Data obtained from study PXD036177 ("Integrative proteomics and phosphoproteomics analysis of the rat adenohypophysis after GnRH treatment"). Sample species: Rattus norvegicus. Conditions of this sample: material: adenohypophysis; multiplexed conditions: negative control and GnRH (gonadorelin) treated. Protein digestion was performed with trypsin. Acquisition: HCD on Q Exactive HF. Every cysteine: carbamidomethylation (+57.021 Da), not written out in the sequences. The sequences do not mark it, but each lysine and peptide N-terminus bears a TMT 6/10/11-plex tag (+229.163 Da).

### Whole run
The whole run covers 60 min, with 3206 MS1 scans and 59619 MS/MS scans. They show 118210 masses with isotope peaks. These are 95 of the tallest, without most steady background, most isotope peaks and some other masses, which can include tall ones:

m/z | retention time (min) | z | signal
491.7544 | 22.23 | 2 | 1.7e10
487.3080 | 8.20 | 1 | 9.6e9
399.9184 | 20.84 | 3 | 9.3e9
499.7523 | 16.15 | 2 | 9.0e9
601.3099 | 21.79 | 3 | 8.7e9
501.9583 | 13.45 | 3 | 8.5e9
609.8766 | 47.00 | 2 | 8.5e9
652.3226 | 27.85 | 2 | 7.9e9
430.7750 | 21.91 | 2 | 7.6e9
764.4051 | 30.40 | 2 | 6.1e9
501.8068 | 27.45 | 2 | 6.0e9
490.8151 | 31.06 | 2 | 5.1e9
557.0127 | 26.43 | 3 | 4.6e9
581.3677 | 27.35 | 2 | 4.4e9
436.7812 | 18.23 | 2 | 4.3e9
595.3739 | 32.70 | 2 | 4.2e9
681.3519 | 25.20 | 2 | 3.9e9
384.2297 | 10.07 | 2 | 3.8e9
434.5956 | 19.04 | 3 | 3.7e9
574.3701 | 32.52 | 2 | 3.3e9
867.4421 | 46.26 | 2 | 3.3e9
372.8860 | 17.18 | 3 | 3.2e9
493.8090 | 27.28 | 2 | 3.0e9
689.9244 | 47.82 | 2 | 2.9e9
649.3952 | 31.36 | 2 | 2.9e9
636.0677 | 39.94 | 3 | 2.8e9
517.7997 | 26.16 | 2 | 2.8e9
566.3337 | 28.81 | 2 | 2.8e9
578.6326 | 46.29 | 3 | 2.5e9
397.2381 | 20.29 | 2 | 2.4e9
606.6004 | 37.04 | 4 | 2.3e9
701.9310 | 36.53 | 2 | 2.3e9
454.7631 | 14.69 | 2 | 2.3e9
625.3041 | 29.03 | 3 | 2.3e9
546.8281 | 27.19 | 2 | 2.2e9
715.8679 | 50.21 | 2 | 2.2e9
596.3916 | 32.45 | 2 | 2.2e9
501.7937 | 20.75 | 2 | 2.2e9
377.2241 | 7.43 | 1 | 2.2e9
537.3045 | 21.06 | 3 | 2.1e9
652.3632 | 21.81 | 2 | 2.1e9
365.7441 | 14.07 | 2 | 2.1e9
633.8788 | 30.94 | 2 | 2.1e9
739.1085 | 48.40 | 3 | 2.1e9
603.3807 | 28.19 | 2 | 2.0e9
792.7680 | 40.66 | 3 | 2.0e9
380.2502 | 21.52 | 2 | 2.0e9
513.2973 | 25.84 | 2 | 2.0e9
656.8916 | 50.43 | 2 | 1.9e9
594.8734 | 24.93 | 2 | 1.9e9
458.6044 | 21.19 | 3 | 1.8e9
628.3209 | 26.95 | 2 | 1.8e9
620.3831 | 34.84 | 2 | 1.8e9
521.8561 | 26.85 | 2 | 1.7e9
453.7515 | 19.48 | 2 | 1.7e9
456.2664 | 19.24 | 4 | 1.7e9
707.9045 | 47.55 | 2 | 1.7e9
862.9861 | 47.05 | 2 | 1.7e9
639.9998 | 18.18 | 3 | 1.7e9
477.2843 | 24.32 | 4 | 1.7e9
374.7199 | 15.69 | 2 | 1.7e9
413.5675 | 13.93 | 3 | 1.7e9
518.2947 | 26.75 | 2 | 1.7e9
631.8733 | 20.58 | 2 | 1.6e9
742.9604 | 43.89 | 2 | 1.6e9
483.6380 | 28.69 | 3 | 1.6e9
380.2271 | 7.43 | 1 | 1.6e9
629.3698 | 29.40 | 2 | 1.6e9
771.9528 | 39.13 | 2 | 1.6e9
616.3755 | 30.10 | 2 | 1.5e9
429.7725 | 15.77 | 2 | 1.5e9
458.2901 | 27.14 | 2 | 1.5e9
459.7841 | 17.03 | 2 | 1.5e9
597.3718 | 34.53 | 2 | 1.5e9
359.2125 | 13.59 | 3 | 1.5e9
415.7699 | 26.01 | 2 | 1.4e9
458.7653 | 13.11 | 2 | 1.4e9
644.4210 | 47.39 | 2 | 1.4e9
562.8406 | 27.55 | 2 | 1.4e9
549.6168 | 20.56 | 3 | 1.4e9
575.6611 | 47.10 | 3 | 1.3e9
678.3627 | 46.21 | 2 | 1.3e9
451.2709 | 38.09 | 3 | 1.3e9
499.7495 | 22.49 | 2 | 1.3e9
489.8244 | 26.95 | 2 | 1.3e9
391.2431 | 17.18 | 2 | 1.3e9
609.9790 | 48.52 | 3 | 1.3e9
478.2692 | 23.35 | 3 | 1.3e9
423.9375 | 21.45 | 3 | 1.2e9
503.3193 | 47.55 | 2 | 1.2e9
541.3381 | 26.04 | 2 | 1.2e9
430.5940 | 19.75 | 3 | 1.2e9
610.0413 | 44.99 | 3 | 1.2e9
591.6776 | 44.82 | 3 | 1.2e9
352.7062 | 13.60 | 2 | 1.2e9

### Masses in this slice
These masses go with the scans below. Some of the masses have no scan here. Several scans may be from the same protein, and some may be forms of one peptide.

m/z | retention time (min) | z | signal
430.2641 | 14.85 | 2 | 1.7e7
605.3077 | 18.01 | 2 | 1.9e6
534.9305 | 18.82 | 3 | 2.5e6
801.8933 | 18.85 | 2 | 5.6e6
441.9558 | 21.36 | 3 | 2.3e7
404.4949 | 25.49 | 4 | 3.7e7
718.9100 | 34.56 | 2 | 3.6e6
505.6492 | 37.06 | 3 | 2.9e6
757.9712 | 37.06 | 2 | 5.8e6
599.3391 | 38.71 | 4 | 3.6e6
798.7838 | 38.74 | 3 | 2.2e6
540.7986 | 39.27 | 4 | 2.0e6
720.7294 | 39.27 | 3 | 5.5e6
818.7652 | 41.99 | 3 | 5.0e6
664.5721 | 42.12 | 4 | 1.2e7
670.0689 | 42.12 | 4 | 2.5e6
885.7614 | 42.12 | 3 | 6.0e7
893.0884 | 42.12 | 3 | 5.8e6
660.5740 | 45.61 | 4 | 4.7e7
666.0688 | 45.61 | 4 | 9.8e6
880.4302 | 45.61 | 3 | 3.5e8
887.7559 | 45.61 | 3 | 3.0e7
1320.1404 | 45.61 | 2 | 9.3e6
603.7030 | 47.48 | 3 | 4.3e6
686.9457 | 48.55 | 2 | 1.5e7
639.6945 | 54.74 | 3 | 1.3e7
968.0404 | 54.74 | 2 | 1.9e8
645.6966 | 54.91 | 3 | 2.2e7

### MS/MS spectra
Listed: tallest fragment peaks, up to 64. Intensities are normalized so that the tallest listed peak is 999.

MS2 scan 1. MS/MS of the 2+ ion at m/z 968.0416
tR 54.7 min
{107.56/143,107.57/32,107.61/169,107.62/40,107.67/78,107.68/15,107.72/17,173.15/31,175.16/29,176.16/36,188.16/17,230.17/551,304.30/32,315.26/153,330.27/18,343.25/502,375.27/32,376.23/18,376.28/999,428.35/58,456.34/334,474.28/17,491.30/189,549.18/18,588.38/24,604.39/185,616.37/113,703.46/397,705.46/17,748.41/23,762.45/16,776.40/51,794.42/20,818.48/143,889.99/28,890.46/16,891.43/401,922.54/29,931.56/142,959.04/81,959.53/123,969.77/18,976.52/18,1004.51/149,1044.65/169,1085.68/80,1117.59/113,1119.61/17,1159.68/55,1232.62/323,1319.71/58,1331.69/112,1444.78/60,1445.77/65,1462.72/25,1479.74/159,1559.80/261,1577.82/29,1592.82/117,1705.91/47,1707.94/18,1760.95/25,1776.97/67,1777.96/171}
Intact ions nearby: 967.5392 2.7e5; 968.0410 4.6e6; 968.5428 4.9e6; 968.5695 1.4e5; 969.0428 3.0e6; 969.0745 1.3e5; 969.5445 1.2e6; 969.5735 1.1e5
Labelled peaks: 376.28 -> y1, 491.30 -> y2, 604.39 -> y3, 703.46 -> y4, 818.48 -> y5, 931.56 -> y6, 1044.65 -> y7, 1159.68 -> y8, 1319.71 -> y9, 1479.74 -> y10, 1592.82 -> y11, 343.25 -> b1, 456.34 -> b2, 616.37 -> b3, 776.40 -> b4, 891.43 -> b5, 1004.51 -> b6, 1117.59 -> b7, 1232.62 -> b8, 1331.69 -> b9, 1444.78 -> b10, 1559.80 -> b11, 1462.72 -> y10-NH3, 315.26 -> a1, 428.35 -> a2, 588.38 -> a3, 976.52 -> a6, 959.04 -> p-H2O++, 959.53 -> p-NH3++, 549.18 -> internal ICCD, 230.17 -> tag ion, 1445.77 -> b10 iso1
Hits:
1. LICCDILDVLDK, very high, 99%
From: 14-3-3 protein epsilon (Ywhae, P62260)

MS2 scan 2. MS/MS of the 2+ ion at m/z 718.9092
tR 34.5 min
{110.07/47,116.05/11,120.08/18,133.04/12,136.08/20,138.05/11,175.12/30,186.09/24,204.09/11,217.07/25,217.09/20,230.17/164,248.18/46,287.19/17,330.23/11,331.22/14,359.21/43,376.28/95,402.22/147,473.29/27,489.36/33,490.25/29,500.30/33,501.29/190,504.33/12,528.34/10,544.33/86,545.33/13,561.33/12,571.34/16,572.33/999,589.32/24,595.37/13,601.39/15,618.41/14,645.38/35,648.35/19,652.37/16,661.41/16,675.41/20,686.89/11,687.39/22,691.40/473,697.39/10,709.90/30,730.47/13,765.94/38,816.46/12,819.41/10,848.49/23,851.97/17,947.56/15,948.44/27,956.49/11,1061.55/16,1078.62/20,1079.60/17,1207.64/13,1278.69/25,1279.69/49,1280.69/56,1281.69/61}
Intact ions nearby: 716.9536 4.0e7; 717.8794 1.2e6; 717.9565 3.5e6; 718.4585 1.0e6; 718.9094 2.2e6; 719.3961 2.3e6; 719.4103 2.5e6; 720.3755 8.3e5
Labelled peaks: 376.28 -> y1, 489.36 -> y2, 618.41 -> y3, 848.49 -> y5, 947.56 -> y6, 1078.62 -> y7, 359.21 -> b1, 490.25 -> b2, 589.32 -> b3, 819.41 -> b5, 948.44 -> b6, 1061.55 -> b7, 331.22 -> a1, 561.33 -> a3, 709.90 -> p-H2O++, 230.17 -> tag ion
Hits:
1. Q[Deamidated]MVETELK, moderate, 70%
2. something unlisted, very low, 30%
From: 14-3-3 protein epsilon (Ywhae, P62260), if the peptide is right

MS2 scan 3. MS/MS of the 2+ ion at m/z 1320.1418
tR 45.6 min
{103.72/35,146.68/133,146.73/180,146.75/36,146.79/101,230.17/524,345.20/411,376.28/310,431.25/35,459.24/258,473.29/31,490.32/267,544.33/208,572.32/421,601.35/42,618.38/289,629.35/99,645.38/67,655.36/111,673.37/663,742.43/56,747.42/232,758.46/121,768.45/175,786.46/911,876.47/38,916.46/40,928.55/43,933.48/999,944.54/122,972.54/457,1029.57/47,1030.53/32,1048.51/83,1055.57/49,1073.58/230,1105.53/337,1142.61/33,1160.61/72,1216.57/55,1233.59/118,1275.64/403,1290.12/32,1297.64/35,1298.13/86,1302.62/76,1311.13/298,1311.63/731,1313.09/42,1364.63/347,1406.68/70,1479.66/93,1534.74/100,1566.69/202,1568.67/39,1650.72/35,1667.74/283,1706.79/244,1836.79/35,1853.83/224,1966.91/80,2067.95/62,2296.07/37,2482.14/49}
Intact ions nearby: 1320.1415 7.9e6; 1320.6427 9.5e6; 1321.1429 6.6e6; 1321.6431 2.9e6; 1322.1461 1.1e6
Labelled peaks: 376.28 -> y1, 490.32 -> y2, 618.38 -> y3, 747.42 -> y4, 876.47 -> y5, 933.48 -> y6, 1048.51 -> y7, 1105.53 -> y8, 1233.59 -> y9, 1364.63 -> y10, 1479.66 -> y11, 1566.69 -> y12, 1667.74 -> y13, 1853.83 -> y14, 1966.91 -> y15, 2067.95 -> y16, 345.20 -> b1, 459.24 -> b2, 572.32 -> b3, 673.37 -> b4, 786.46 -> b5, 972.54 -> b6, 1073.58 -> b7, 1160.61 -> b8, 1275.64 -> b9, 1406.68 -> b10, 1534.74 -> b11, 1706.79 -> b13, 473.29 -> y2-NH3, 601.35 -> y3-NH3, 916.46 -> y6-NH3, 1216.57 -> y9-NH3, 1650.72 -> y13-NH3, 1836.79 -> y14-NH3, 655.36 -> b4-H2O, 768.45 -> b5-H2O, 1055.57 -> b7-H2O, 1142.61 -> b8-H2O, 431.25 -> a2, 544.33 -> a3, 645.38 -> a4, 758.46 -> a5, 944.54 -> a6, 1311.13 -> p-H2O++, 1311.63 -> p-NH3++, 230.17 -> tag ion
Hits:
1. DNLTLWTSDMQGDGEEQNK, very high, 99%
From: 14-3-3 protein epsilon (Ywhae, P62260)

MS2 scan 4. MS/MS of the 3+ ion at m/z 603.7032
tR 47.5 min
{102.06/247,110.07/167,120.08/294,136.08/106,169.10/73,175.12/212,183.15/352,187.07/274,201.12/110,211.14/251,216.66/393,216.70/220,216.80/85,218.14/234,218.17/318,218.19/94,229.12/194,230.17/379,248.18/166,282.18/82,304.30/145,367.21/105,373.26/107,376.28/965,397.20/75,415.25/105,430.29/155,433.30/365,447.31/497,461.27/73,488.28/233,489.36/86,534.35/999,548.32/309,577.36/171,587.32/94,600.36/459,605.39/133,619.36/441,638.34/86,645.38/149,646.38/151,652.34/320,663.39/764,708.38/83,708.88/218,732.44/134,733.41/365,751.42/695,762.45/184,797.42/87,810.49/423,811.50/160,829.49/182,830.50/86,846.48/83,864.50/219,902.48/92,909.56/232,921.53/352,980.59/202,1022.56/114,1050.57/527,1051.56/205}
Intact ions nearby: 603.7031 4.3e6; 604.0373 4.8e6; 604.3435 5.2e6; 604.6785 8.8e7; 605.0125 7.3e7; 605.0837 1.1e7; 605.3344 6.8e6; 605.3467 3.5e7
Labelled peaks: 376.28 -> y1, 433.30 -> y2, 548.32 -> y3, 619.36 -> y4, 732.44 -> y5, 829.49 -> y6, 415.25 -> y6++, 605.39 -> y10++, 600.36 -> b3, 810.49 -> b5, 909.56 -> b6, 980.59 -> b7, 811.50 -> y6-H2O, 282.18 -> internal APL, 102.06 -> immonium E, 230.17 -> tag ion
Hits:
1. QLEPLVAPLADGK, very high, 99%
From: VPS39 subunit of HOPS complex (Vps39, A0A0G2KA50)

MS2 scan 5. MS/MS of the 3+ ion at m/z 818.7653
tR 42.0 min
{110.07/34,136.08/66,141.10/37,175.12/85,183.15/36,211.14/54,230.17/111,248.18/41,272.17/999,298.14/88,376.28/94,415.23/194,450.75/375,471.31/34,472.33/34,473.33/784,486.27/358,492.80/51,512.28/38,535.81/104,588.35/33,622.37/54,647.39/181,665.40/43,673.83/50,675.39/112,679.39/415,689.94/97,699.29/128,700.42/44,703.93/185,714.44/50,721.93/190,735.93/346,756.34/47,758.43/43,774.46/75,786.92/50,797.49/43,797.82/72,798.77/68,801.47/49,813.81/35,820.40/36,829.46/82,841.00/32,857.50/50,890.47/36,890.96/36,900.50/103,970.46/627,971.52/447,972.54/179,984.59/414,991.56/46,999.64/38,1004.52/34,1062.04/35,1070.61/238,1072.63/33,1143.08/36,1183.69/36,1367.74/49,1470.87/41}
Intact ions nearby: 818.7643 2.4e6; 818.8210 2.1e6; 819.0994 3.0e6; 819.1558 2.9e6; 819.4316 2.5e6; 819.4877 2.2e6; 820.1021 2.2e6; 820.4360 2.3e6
Labelled peaks: 175.12 -> y1, 272.17 -> y2, 970.46 -> y9, 471.31 -> b2, 700.42 -> b4, 829.46 -> b5, 900.50 -> b6, 1070.61 -> b8, 1183.69 -> b9, 1367.74 -> b11-H2O, 801.47 -> a5, 230.17 -> tag ion
Hits:
1. IQTQEAAVIDSVPGAQETDPR, high, 90%
From: POP1 homolog, ribonuclease P/MRP subunit (Pop1, A0ABK0L0P8)

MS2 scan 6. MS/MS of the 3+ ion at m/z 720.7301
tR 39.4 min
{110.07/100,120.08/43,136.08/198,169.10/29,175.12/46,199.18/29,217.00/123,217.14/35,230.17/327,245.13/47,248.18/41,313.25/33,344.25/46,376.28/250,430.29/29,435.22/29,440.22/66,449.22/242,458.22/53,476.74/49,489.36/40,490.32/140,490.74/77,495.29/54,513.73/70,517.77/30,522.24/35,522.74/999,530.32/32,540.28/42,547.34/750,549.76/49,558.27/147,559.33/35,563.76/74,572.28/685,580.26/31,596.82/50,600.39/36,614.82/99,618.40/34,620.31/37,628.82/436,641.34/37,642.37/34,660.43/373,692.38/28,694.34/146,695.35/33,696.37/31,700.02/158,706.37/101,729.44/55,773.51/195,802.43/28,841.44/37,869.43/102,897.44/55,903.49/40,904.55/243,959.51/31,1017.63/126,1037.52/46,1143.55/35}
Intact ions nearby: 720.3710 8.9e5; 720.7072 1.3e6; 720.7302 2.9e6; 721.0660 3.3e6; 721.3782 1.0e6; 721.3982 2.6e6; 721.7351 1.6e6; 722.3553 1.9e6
Labelled peaks: 376.28 -> y1, 490.32 -> y2, 547.34 -> y3, 660.43 -> y4, 773.51 -> y5, 904.55 -> y6, 1017.63 -> y7, 495.29 -> b2, 696.37 -> b4, 897.44 -> b6, 449.22 -> b6++, 522.74 -> b7++, 1143.55 -> b8, 572.28 -> b8++, 628.82 -> b9++, 694.34 -> b10++, 530.32 -> y3-NH3, 440.22 -> b6-H2O++, 513.73 -> b7-H2O++, 563.76 -> b8-NH3++, 620.31 -> b9-NH3++, 217.14 -> internal IM-CO, 245.13 -> internal IM, 110.07 -> immonium H, 230.17 -> tag ion
Hits:
1. QHSNSNM[Oxidation]VIMLIGNK, very high, 98%
From: Ras-related protein Rab-2A (Rab2a, P05712)

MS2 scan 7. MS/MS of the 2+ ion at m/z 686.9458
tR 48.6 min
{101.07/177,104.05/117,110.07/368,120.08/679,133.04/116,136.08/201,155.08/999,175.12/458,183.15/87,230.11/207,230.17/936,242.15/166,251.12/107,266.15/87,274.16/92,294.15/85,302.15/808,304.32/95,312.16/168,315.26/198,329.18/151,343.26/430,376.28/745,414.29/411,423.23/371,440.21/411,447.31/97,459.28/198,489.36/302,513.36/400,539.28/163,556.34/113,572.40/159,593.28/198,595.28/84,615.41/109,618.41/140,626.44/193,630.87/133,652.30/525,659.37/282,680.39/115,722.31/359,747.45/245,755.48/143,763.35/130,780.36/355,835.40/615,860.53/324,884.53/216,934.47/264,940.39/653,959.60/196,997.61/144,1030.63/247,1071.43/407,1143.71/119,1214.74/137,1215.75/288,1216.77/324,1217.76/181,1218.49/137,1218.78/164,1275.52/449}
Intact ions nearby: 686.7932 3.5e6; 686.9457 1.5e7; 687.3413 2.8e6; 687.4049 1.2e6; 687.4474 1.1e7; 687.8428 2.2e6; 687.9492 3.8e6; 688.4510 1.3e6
Labelled peaks: 376.28 -> y1, 489.36 -> y2, 618.41 -> y3, 747.45 -> y4, 860.53 -> y5, 959.60 -> y6, 1030.63 -> y7, 343.26 -> b1, 414.29 -> b2, 513.36 -> b3, 626.44 -> b4, 755.48 -> b5, 884.53 -> b6, 997.61 -> b7, 315.26 -> a1, 230.17 -> tag ion
Hits:
1. LAVLEEIK, very high, 99%
From: POP1 homolog, ribonuclease P/MRP subunit (Pop1, A0ABK0L0P8)

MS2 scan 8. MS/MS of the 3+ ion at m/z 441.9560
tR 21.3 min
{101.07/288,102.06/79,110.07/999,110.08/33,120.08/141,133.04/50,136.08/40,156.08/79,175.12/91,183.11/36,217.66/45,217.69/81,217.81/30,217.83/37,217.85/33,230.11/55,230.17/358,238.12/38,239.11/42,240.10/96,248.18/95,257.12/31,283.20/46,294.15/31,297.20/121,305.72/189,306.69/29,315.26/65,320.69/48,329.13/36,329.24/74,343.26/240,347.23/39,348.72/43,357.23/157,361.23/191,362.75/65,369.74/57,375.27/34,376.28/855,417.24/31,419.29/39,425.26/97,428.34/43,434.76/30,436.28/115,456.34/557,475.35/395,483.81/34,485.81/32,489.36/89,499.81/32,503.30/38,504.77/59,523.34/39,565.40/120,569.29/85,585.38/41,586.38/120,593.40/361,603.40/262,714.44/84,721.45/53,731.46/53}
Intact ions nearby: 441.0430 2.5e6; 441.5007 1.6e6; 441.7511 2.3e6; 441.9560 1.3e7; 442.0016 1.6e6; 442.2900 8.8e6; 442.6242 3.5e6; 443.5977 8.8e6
Labelled peaks: 376.28 -> y1, 475.35 -> y2, 603.40 -> y3, 731.46 -> y4, 434.76 -> y5++, 343.26 -> b1, 456.34 -> b2, 593.40 -> b3, 297.20 -> b3++, 721.45 -> b4, 361.23 -> b4++, 425.26 -> b5++, 586.38 -> y3-NH3, 714.44 -> y4-NH3, 315.26 -> a1, 428.34 -> a2, 565.40 -> a3, 436.28 -> p-NH3+++, 257.12 -> internal QQ, 101.07 -> immonium Q, 110.07 -> immonium H, 230.17 -> tag ion
Hits:
1. ILHQQVK, very high, 99%
From: VPS39 subunit of HOPS complex (Vps39, A0A0G2KA50)

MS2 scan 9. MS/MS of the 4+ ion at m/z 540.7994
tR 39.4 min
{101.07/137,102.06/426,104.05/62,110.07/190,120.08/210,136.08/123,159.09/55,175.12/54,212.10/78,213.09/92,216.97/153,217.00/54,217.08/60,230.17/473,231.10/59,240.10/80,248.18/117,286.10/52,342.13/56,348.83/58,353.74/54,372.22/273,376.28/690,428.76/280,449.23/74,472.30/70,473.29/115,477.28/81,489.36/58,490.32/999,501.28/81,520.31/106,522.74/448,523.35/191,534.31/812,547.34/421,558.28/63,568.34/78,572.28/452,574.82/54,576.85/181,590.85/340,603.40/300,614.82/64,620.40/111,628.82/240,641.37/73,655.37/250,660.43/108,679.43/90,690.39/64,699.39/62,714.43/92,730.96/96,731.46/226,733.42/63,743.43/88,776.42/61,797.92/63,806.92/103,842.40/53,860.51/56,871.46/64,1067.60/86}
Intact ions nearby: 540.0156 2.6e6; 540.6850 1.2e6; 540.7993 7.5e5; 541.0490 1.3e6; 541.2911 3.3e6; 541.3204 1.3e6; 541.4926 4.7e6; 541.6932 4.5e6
Same neutral mass as scan 6, in a different charge state and at about the same time. Recurring here: scan 6's b6++, b7++, b8++, b9++, y1, y2, y3 and y4.
Labelled peaks: 376.28 -> y1, 490.32 -> y2, 547.34 -> y3, 660.43 -> y4, 449.23 -> b6++, 522.74 -> b7++, 572.28 -> b8++, 628.82 -> b9++, 473.29 -> y2-NH3, 101.07 -> immonium Q, 104.05 -> immonium M, 110.07 -> immonium H, 230.17 -> tag ion
Hits:
1. QHSNSNM[Oxidation]VIMLIGNK, very high, 99%
From: Ras-related protein Rab-2A (Rab2a, P05712)
Looks chimeric with: IREDLPNLESSEETEQINK, 5+, precursor 541.29. Ions: 603.40 -> y3, 731.46 -> y4, 743.43 -> b4, 860.51 -> y5, 1067.60 -> b7

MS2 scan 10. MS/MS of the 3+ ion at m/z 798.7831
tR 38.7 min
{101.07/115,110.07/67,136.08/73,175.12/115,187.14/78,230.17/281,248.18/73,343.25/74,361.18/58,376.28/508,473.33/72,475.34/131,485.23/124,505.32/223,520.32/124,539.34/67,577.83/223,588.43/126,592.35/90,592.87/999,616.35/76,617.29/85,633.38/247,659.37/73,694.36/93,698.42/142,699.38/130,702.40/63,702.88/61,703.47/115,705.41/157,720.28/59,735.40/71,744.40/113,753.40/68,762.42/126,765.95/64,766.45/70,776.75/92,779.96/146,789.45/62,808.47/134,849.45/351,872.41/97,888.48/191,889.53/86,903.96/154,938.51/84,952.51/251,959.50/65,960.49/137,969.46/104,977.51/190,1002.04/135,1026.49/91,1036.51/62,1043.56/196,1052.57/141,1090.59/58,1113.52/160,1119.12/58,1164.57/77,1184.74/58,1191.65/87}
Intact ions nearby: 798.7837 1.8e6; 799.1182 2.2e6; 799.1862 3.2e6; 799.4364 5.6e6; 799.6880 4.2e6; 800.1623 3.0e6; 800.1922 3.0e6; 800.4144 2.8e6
Labelled peaks: 376.28 -> y1, 475.34 -> y2, 588.43 -> y3, 703.47 -> y4, 889.53 -> y5, 520.32 -> b5++, 577.83 -> b6++, 659.37 -> b7++, 702.88 -> b8++, 753.40 -> b9++, 903.96 -> b11++, 960.49 -> b12++, 694.36 -> b8-NH3++, 744.40 -> b9-H2O++, 110.07 -> immonium H, 136.08 -> immonium Y, 230.17 -> tag ion
Hits:
1. KTHVDDYSTWDIVK, very high, 99%
From: Palmitoyltransferase ZDHHC17 (Zdhhc17, E9PTT0)
Looks chimeric with: ILGENAKPNYGCQVTIQSEQEK, 4+, precursor 799.19. Ions: 505.32 -> y2, 633.38 -> y3, 762.42 -> y4, 849.45 -> y5, 977.51 -> y6, 1090.59 -> y7, 1184.74 -> b7, 1191.65 -> y8

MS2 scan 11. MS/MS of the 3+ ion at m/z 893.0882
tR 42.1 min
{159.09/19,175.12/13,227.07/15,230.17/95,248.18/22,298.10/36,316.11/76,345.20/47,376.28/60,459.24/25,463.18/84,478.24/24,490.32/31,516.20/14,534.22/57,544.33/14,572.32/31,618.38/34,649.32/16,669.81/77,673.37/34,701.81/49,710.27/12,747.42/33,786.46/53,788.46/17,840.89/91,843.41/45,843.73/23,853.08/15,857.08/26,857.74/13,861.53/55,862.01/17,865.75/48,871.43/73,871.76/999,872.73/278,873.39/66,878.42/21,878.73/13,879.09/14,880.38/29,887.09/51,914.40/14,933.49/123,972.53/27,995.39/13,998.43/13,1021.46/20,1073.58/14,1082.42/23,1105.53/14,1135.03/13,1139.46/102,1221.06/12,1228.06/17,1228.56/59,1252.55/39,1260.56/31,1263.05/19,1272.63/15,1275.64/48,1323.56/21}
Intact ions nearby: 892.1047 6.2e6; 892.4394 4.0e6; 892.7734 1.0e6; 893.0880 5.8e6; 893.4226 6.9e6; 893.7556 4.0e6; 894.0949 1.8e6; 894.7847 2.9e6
Against scan 3, the neutral mass is about 37.97 Da heavier. The peaks in common include that scan's b6, b7, b9, y1, y2, y3, y4 and y6.
Labelled peaks: 376.28 -> y1, 490.32 -> y2, 618.38 -> y3, 747.42 -> y4, 933.49 -> y6, 701.81 -> y10++, 345.20 -> b1, 459.24 -> b2, 572.32 -> b3, 673.37 -> b4, 786.46 -> b5, 972.53 -> b6, 1073.58 -> b7, 1275.64 -> b9, 669.81 -> y10-CH4SO++, 544.33 -> a3, 871.76 -> p-CH4SO+++, 887.09 -> p-H2O+++, 159.09 -> immonium W, 230.17 -> tag ion
Hits:
1. DNLTLWTSDM[Oxidation]QGDGEEQNK with a sodium ion in place of a proton (+21.982 Da) (unlocalised), high, 90%
From: 14-3-3 protein epsilon (Ywhae, P62260)

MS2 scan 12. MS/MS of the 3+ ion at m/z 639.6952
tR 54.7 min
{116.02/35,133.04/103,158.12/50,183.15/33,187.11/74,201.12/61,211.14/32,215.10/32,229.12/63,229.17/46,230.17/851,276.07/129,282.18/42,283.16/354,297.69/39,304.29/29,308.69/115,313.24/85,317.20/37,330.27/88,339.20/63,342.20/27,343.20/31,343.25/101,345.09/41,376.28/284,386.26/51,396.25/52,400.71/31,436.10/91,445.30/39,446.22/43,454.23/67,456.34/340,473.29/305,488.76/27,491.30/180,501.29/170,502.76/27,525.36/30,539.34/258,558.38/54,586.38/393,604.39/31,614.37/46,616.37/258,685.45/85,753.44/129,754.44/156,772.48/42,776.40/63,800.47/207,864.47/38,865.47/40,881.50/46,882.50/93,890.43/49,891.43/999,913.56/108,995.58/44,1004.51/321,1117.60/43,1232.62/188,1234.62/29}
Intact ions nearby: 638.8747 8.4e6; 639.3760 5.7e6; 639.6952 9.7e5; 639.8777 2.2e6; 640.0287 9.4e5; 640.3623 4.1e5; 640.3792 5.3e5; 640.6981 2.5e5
Labelled peaks: -
Hits: none found

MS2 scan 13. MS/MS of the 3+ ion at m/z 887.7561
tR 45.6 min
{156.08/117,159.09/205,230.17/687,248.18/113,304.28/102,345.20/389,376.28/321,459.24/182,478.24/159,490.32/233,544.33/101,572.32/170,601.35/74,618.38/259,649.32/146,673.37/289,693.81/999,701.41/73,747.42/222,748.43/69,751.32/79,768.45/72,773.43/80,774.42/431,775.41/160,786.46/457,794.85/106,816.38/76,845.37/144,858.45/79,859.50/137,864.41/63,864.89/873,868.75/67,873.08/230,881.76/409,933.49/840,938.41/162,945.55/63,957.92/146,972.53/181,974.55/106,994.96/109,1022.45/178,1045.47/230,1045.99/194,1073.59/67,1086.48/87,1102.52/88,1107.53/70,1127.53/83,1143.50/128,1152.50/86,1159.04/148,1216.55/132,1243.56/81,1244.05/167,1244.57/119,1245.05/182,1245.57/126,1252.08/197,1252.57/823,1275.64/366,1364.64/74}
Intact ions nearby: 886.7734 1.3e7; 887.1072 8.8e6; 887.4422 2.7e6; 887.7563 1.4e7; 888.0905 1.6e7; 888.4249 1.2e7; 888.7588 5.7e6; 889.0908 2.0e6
Relative to scan 11, this peptide measures about 16.00 Da lighter. Shared peaks include that scan's b6, b7, b9, y1, y2, y3, y4 and y6. Shifted by that mass, divided by the ion's charge: that scan's y10++ to 693.81.
Labelled peaks: 376.28 -> y1, 490.32 -> y2, 618.38 -> y3, 747.42 -> y4, 933.49 -> y6, 1127.53 -> y8, 693.81 -> y10++, 751.32 -> y11++, 794.85 -> y12++, 845.37 -> y13++, 938.41 -> y14++, 994.96 -> y15++, 1045.47 -> y16++, 1159.04 -> y18++, 345.20 -> b1, 459.24 -> b2, 572.32 -> b3, 673.37 -> b4, 786.46 -> b5, 972.53 -> b6, 1073.59 -> b7, 1275.64 -> b9, 601.35 -> y3-NH3, 858.45 -> y5-H2O, 768.45 -> b5-H2O, 544.33 -> a3, 881.76 -> p-H2O+++, 159.09 -> immonium W, 230.17 -> tag ion
Hits:
1. DNLTLWTSDMQGDGEEQNK with a sodium ion in place of a proton (+21.982 Da); the site is not settled, high, 90%
From: 14-3-3 protein epsilon (Ywhae, P62260)

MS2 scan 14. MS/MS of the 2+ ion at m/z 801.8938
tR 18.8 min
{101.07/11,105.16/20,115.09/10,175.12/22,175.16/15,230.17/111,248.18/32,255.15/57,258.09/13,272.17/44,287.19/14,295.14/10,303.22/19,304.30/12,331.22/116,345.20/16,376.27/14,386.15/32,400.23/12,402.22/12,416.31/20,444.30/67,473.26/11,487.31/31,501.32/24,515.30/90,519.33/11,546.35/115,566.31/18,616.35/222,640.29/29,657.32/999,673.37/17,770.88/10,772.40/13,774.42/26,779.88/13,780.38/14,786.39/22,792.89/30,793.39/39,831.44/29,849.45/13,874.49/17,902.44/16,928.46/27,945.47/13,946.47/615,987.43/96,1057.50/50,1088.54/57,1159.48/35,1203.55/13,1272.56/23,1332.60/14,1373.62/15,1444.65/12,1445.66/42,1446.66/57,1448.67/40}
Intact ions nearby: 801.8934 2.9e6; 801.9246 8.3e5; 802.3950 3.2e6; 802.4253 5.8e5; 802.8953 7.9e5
Labelled peaks: 175.12 -> y1, 272.17 -> y2, 400.23 -> y3, 657.32 -> y5, 987.43 -> y9, 1159.48 -> y11, 1272.56 -> y12, 331.22 -> b1, 444.30 -> b2, 501.32 -> b3, 616.35 -> b4, 673.37 -> b5, 774.42 -> b6, 831.44 -> b7, 946.47 -> b8, 1203.55 -> b10, 255.15 -> y2-NH3, 640.29 -> y5-NH3, 928.46 -> b8-H2O, 303.22 -> a1, 416.31 -> a2, 792.89 -> p-H2O++, 793.39 -> p-NH3++, 258.09 -> internal PC, 386.15 -> internal PCQ, 101.07 -> immonium Q, 230.17 -> tag ion
Hits:
1. TIGDGTGDPCQPR, very high, 99%
From: POP1 homolog, ribonuclease P/MRP subunit (Pop1, A0ABK0L0P8)

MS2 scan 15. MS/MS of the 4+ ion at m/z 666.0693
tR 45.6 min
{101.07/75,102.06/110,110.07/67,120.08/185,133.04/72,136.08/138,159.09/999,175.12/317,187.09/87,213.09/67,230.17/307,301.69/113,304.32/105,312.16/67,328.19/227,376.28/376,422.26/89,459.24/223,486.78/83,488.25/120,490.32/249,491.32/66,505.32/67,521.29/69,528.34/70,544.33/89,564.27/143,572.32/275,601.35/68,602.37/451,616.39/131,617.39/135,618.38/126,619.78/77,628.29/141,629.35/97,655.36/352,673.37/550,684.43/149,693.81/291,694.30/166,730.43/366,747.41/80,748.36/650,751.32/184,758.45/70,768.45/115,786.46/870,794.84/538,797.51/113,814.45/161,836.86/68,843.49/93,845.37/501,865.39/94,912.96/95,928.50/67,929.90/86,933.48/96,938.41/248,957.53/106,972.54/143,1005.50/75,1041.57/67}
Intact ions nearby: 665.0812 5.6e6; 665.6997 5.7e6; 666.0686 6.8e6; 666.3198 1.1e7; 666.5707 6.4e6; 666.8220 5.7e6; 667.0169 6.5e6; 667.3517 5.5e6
The same neutral mass as scan 13, at another charge and at about the same time. Shared peaks include scan 13's y3, y4, y6, y10++, y11++, y12++, y13++ and y14++.
Labelled peaks: 376.28 -> y1, 490.32 -> y2, 618.38 -> y3, 747.41 -> y4, 933.48 -> y6, 564.27 -> y8++, 628.29 -> y9++, 693.81 -> y10++, 751.32 -> y11++, 794.84 -> y12++, 845.37 -> y13++, 938.41 -> y14++, 459.24 -> b2, 572.32 -> b3, 673.37 -> b4, 786.46 -> b5, 972.54 -> b6, 601.35 -> y3-NH3, 619.78 -> y9-NH3++, 836.86 -> y13-NH3++, 929.90 -> y14-NH3++, 655.36 -> b4-H2O, 768.45 -> b5-H2O, 544.33 -> a3, 101.07 -> immonium Q, 102.06 -> immonium E, 159.09 -> immonium W, 230.17 -> tag ion
Hits:
1. DNLTLWTSDMQGDGEEQNK plus a sodium ion in place of a proton (+21.982 Da), site not determined, high, 90%
From: 14-3-3 protein epsilon (Ywhae, P62260)

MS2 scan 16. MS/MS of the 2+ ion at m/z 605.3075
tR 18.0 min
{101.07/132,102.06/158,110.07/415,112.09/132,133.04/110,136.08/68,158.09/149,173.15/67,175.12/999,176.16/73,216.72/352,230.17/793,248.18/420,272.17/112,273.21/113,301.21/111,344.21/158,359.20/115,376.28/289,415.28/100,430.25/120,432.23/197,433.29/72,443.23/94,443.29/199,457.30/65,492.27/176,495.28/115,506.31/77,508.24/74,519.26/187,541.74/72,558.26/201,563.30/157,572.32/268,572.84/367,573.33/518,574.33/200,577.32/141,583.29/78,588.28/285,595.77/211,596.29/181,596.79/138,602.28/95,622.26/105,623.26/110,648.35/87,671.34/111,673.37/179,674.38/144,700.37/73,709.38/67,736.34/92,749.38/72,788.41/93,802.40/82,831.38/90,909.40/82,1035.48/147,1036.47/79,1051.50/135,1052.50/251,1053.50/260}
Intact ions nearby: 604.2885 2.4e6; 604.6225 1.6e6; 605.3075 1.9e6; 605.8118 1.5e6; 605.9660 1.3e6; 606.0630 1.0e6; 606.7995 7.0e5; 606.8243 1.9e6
Labelled peaks: 175.12 -> y1, 909.40 -> y8, 301.21 -> b1, 430.25 -> b2, 577.32 -> b3, 648.35 -> b4, 1035.48 -> b8, 158.09 -> y1-NH3, 788.41 -> b6-H2O, 273.21 -> a1, 596.79 -> p-NH3++, 102.06 -> immonium E, 112.09 -> immonium R-NH3, 230.17 -> tag ion
Hits:
1. AEFATGNDR, very high, 98%
From: 14-3-3 protein epsilon (Ywhae, P62260)

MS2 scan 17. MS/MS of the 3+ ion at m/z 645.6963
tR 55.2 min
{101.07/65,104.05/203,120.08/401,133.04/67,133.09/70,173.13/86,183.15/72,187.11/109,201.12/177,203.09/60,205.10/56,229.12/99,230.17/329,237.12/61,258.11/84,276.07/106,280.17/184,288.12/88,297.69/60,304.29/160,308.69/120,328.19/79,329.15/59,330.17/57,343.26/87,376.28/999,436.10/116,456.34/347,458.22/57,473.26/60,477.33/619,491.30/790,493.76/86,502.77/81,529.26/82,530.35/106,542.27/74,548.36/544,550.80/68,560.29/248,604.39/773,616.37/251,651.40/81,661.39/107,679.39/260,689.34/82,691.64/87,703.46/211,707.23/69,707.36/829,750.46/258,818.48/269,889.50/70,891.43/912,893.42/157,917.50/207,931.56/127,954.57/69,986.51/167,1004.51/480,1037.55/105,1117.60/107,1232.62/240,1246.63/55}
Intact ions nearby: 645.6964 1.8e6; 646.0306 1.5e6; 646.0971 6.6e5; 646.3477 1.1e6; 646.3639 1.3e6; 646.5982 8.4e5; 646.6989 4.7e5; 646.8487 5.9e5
Same neutral mass as scan 1, at another charge. Shared peaks include scan 1's b7, b8, y1, y2, y3, y4, y5 and y6.
Labelled peaks: 376.28 -> y1, 491.30 -> y2, 604.39 -> y3, 703.46 -> y4, 818.48 -> y5, 931.56 -> y6, 343.26 -> b1, 456.34 -> b2, 616.37 -> b3, 891.43 -> b5, 1004.51 -> b6, 1117.60 -> b7, 1232.62 -> b8, 201.12 -> internal DI-CO, 229.12 -> internal DI, 276.07 -> internal CD, 328.19 -> internal LDV, 436.10 -> internal CCD, 133.04 -> immonium C(cam), 230.17 -> tag ion
Hits:
1. LICCDILDVLDK, very high, 99%
From: 14-3-3 protein epsilon (Ywhae, P62260)
Looks chimeric with: QDSFPISLEQAVTDAAMATK, 4+, precursor 646.10. Ions: 473.26 -> b2, 477.33 -> y2, 548.36 -> y3, 560.29 -> b3, 707.36 -> b4, 917.50 -> b6, 1037.55 -> y8

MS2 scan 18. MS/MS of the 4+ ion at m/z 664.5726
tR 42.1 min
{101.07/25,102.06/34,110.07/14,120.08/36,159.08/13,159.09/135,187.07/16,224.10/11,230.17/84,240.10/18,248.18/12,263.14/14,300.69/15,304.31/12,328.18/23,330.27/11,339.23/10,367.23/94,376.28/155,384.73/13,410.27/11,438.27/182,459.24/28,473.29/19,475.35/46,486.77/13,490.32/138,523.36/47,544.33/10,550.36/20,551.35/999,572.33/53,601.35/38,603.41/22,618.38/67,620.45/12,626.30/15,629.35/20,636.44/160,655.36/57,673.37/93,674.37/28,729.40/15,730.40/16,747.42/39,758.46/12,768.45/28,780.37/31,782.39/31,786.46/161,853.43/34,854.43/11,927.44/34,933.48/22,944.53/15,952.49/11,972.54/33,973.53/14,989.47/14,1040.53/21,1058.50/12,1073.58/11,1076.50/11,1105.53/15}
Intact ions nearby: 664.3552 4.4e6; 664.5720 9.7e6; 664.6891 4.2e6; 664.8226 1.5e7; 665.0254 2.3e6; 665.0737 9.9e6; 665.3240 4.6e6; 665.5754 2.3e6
Relative to scan 3, the neutral mass is about 15.99 Da heavier. The peaks in common include scan 3's b6, b7, y1, y2, y3, y4, y6 and y8.
Labelled peaks: 376.28 -> y1, 490.32 -> y2, 618.38 -> y3, 747.42 -> y4, 933.48 -> y6, 1105.53 -> y8, 459.24 -> b2, 572.33 -> b3, 673.37 -> b4, 786.46 -> b5, 972.54 -> b6, 1073.58 -> b7, 473.29 -> y2-NH3, 601.35 -> y3-NH3, 729.40 -> y4-H2O, 730.40 -> y4-NH3, 655.36 -> b4-H2O, 768.45 -> b5-H2O, 544.33 -> a3, 758.46 -> a5, 101.07 -> immonium Q, 102.06 -> immonium E, 159.09 -> immonium W, 230.17 -> tag ion
Hits:
1. DNLTLWTSDM[Oxidation]QGDGEEQNK, very high, 99%
From: 14-3-3 protein epsilon (Ywhae, P62260)

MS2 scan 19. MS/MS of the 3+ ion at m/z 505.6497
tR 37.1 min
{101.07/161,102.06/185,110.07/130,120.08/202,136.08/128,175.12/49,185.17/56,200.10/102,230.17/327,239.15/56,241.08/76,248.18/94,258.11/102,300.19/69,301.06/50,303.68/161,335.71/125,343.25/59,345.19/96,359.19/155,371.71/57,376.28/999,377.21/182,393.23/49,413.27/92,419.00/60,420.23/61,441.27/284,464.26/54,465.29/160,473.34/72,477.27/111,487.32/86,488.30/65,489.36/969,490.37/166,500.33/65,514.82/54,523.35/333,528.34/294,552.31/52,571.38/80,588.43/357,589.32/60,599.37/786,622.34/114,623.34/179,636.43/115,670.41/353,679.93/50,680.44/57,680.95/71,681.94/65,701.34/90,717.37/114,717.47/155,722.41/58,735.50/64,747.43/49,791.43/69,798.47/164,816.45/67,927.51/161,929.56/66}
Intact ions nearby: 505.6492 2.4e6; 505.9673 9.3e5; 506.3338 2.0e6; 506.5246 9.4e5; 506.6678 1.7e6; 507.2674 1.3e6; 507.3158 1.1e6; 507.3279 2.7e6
Labelled peaks: 376.28 -> y1, 489.36 -> y2, 588.43 -> y3, 717.47 -> y4, 343.25 -> b1, 528.34 -> b4, 599.37 -> b5, 670.41 -> b6, 798.47 -> b7, 927.51 -> b8, 571.38 -> a5, 200.10 -> internal AQ, 258.11 -> internal QE, 101.07 -> immonium Q, 102.06 -> immonium E, 230.17 -> tag ion
Hits:
1. LGGAAAQEVIK, very high, 99%
From: NEDD8-activating enzyme E1 regulatory subunit (Nae1, Q9Z1A5)

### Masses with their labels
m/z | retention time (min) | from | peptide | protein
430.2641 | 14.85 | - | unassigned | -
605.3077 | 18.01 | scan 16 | AEFATGNDR | Ywhae
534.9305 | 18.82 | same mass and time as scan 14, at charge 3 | TIGDGTGDPCQPR | Pop1
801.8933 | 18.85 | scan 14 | TIGDGTGDPCQPR | Pop1
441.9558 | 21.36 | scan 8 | ILHQQVK | Vps39
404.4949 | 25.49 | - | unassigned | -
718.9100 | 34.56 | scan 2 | Q[Deamidated]MVETELK (uncertain) | Ywhae, if the peptide is right
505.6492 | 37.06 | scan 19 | LGGAAAQEVIK | Nae1
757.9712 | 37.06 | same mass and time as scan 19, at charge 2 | LGGAAAQEVIK | Nae1
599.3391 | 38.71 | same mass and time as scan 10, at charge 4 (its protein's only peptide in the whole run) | KTHVDDYSTWDIVK | Zdhhc17 (rests on one peptide)
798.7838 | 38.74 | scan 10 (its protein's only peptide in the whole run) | KTHVDDYSTWDIVK | Zdhhc17 (rests on one peptide)
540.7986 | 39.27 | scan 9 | QHSNSNM[Oxidation]VIMLIGNK | Rab2a
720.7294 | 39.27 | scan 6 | QHSNSNM[Oxidation]VIMLIGNK | Rab2a
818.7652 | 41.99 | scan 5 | IQTQEAAVIDSVPGAQETDPR | Pop1
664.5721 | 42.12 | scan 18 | DNLTLWTSDM[Oxidation]QGDGEEQNK | Ywhae
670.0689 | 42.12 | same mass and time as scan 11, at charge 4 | DNLTLWTSDM[Oxidation]QGDGEEQNK with a sodium ion in place of a proton (+21.982 Da) (unlocalised) | Ywhae
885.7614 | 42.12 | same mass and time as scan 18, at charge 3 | DNLTLWTSDM[Oxidation]QGDGEEQNK | Ywhae
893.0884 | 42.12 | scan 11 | DNLTLWTSDM[Oxidation]QGDGEEQNK with a sodium ion in place of a proton (+21.982 Da); the site is not settled | Ywhae
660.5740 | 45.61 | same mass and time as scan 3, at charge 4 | DNLTLWTSDMQGDGEEQNK | Ywhae
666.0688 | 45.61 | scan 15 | DNLTLWTSDMQGDGEEQNK with a sodium ion in place of a proton (+21.982 Da) (unlocalised) | Ywhae
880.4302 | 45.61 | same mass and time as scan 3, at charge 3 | DNLTLWTSDMQGDGEEQNK | Ywhae
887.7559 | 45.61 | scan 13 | DNLTLWTSDMQGDGEEQNK with a sodium ion in place of a proton (+21.982 Da); the site is not settled | Ywhae
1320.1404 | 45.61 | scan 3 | DNLTLWTSDMQGDGEEQNK | Ywhae
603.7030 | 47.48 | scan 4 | QLEPLVAPLADGK | Vps39
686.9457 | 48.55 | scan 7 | LAVLEEIK | Pop1
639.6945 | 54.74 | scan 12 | unassigned | -
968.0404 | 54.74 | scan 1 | LICCDILDVLDK | Ywhae
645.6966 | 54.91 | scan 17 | LICCDILDVLDK | Ywhae

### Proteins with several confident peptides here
- Scans 1, 3, 11, 13, 15, 16, 17 and 18: 3 peptides of 14-3-3 protein epsilon (Ywhae, P62260). These scans cover residues 95-106, 133-141 and 226-244 of its 255 residues. Scan 2 may belong here too.
- Scans 4 and 8: 2 peptides of VPS39 subunit of HOPS complex (Vps39, A0A0G2KA50). These scans cover residues 203-215 and 835-841 of its 884 residues.
- Scans 5, 7 and 14: 3 peptides of POP1 homolog, ribonuclease P/MRP subunit (Pop1, A0ABK0L0P8). These scans cover residues 344-351, 406-418 and 726-746 of its 1022 residues.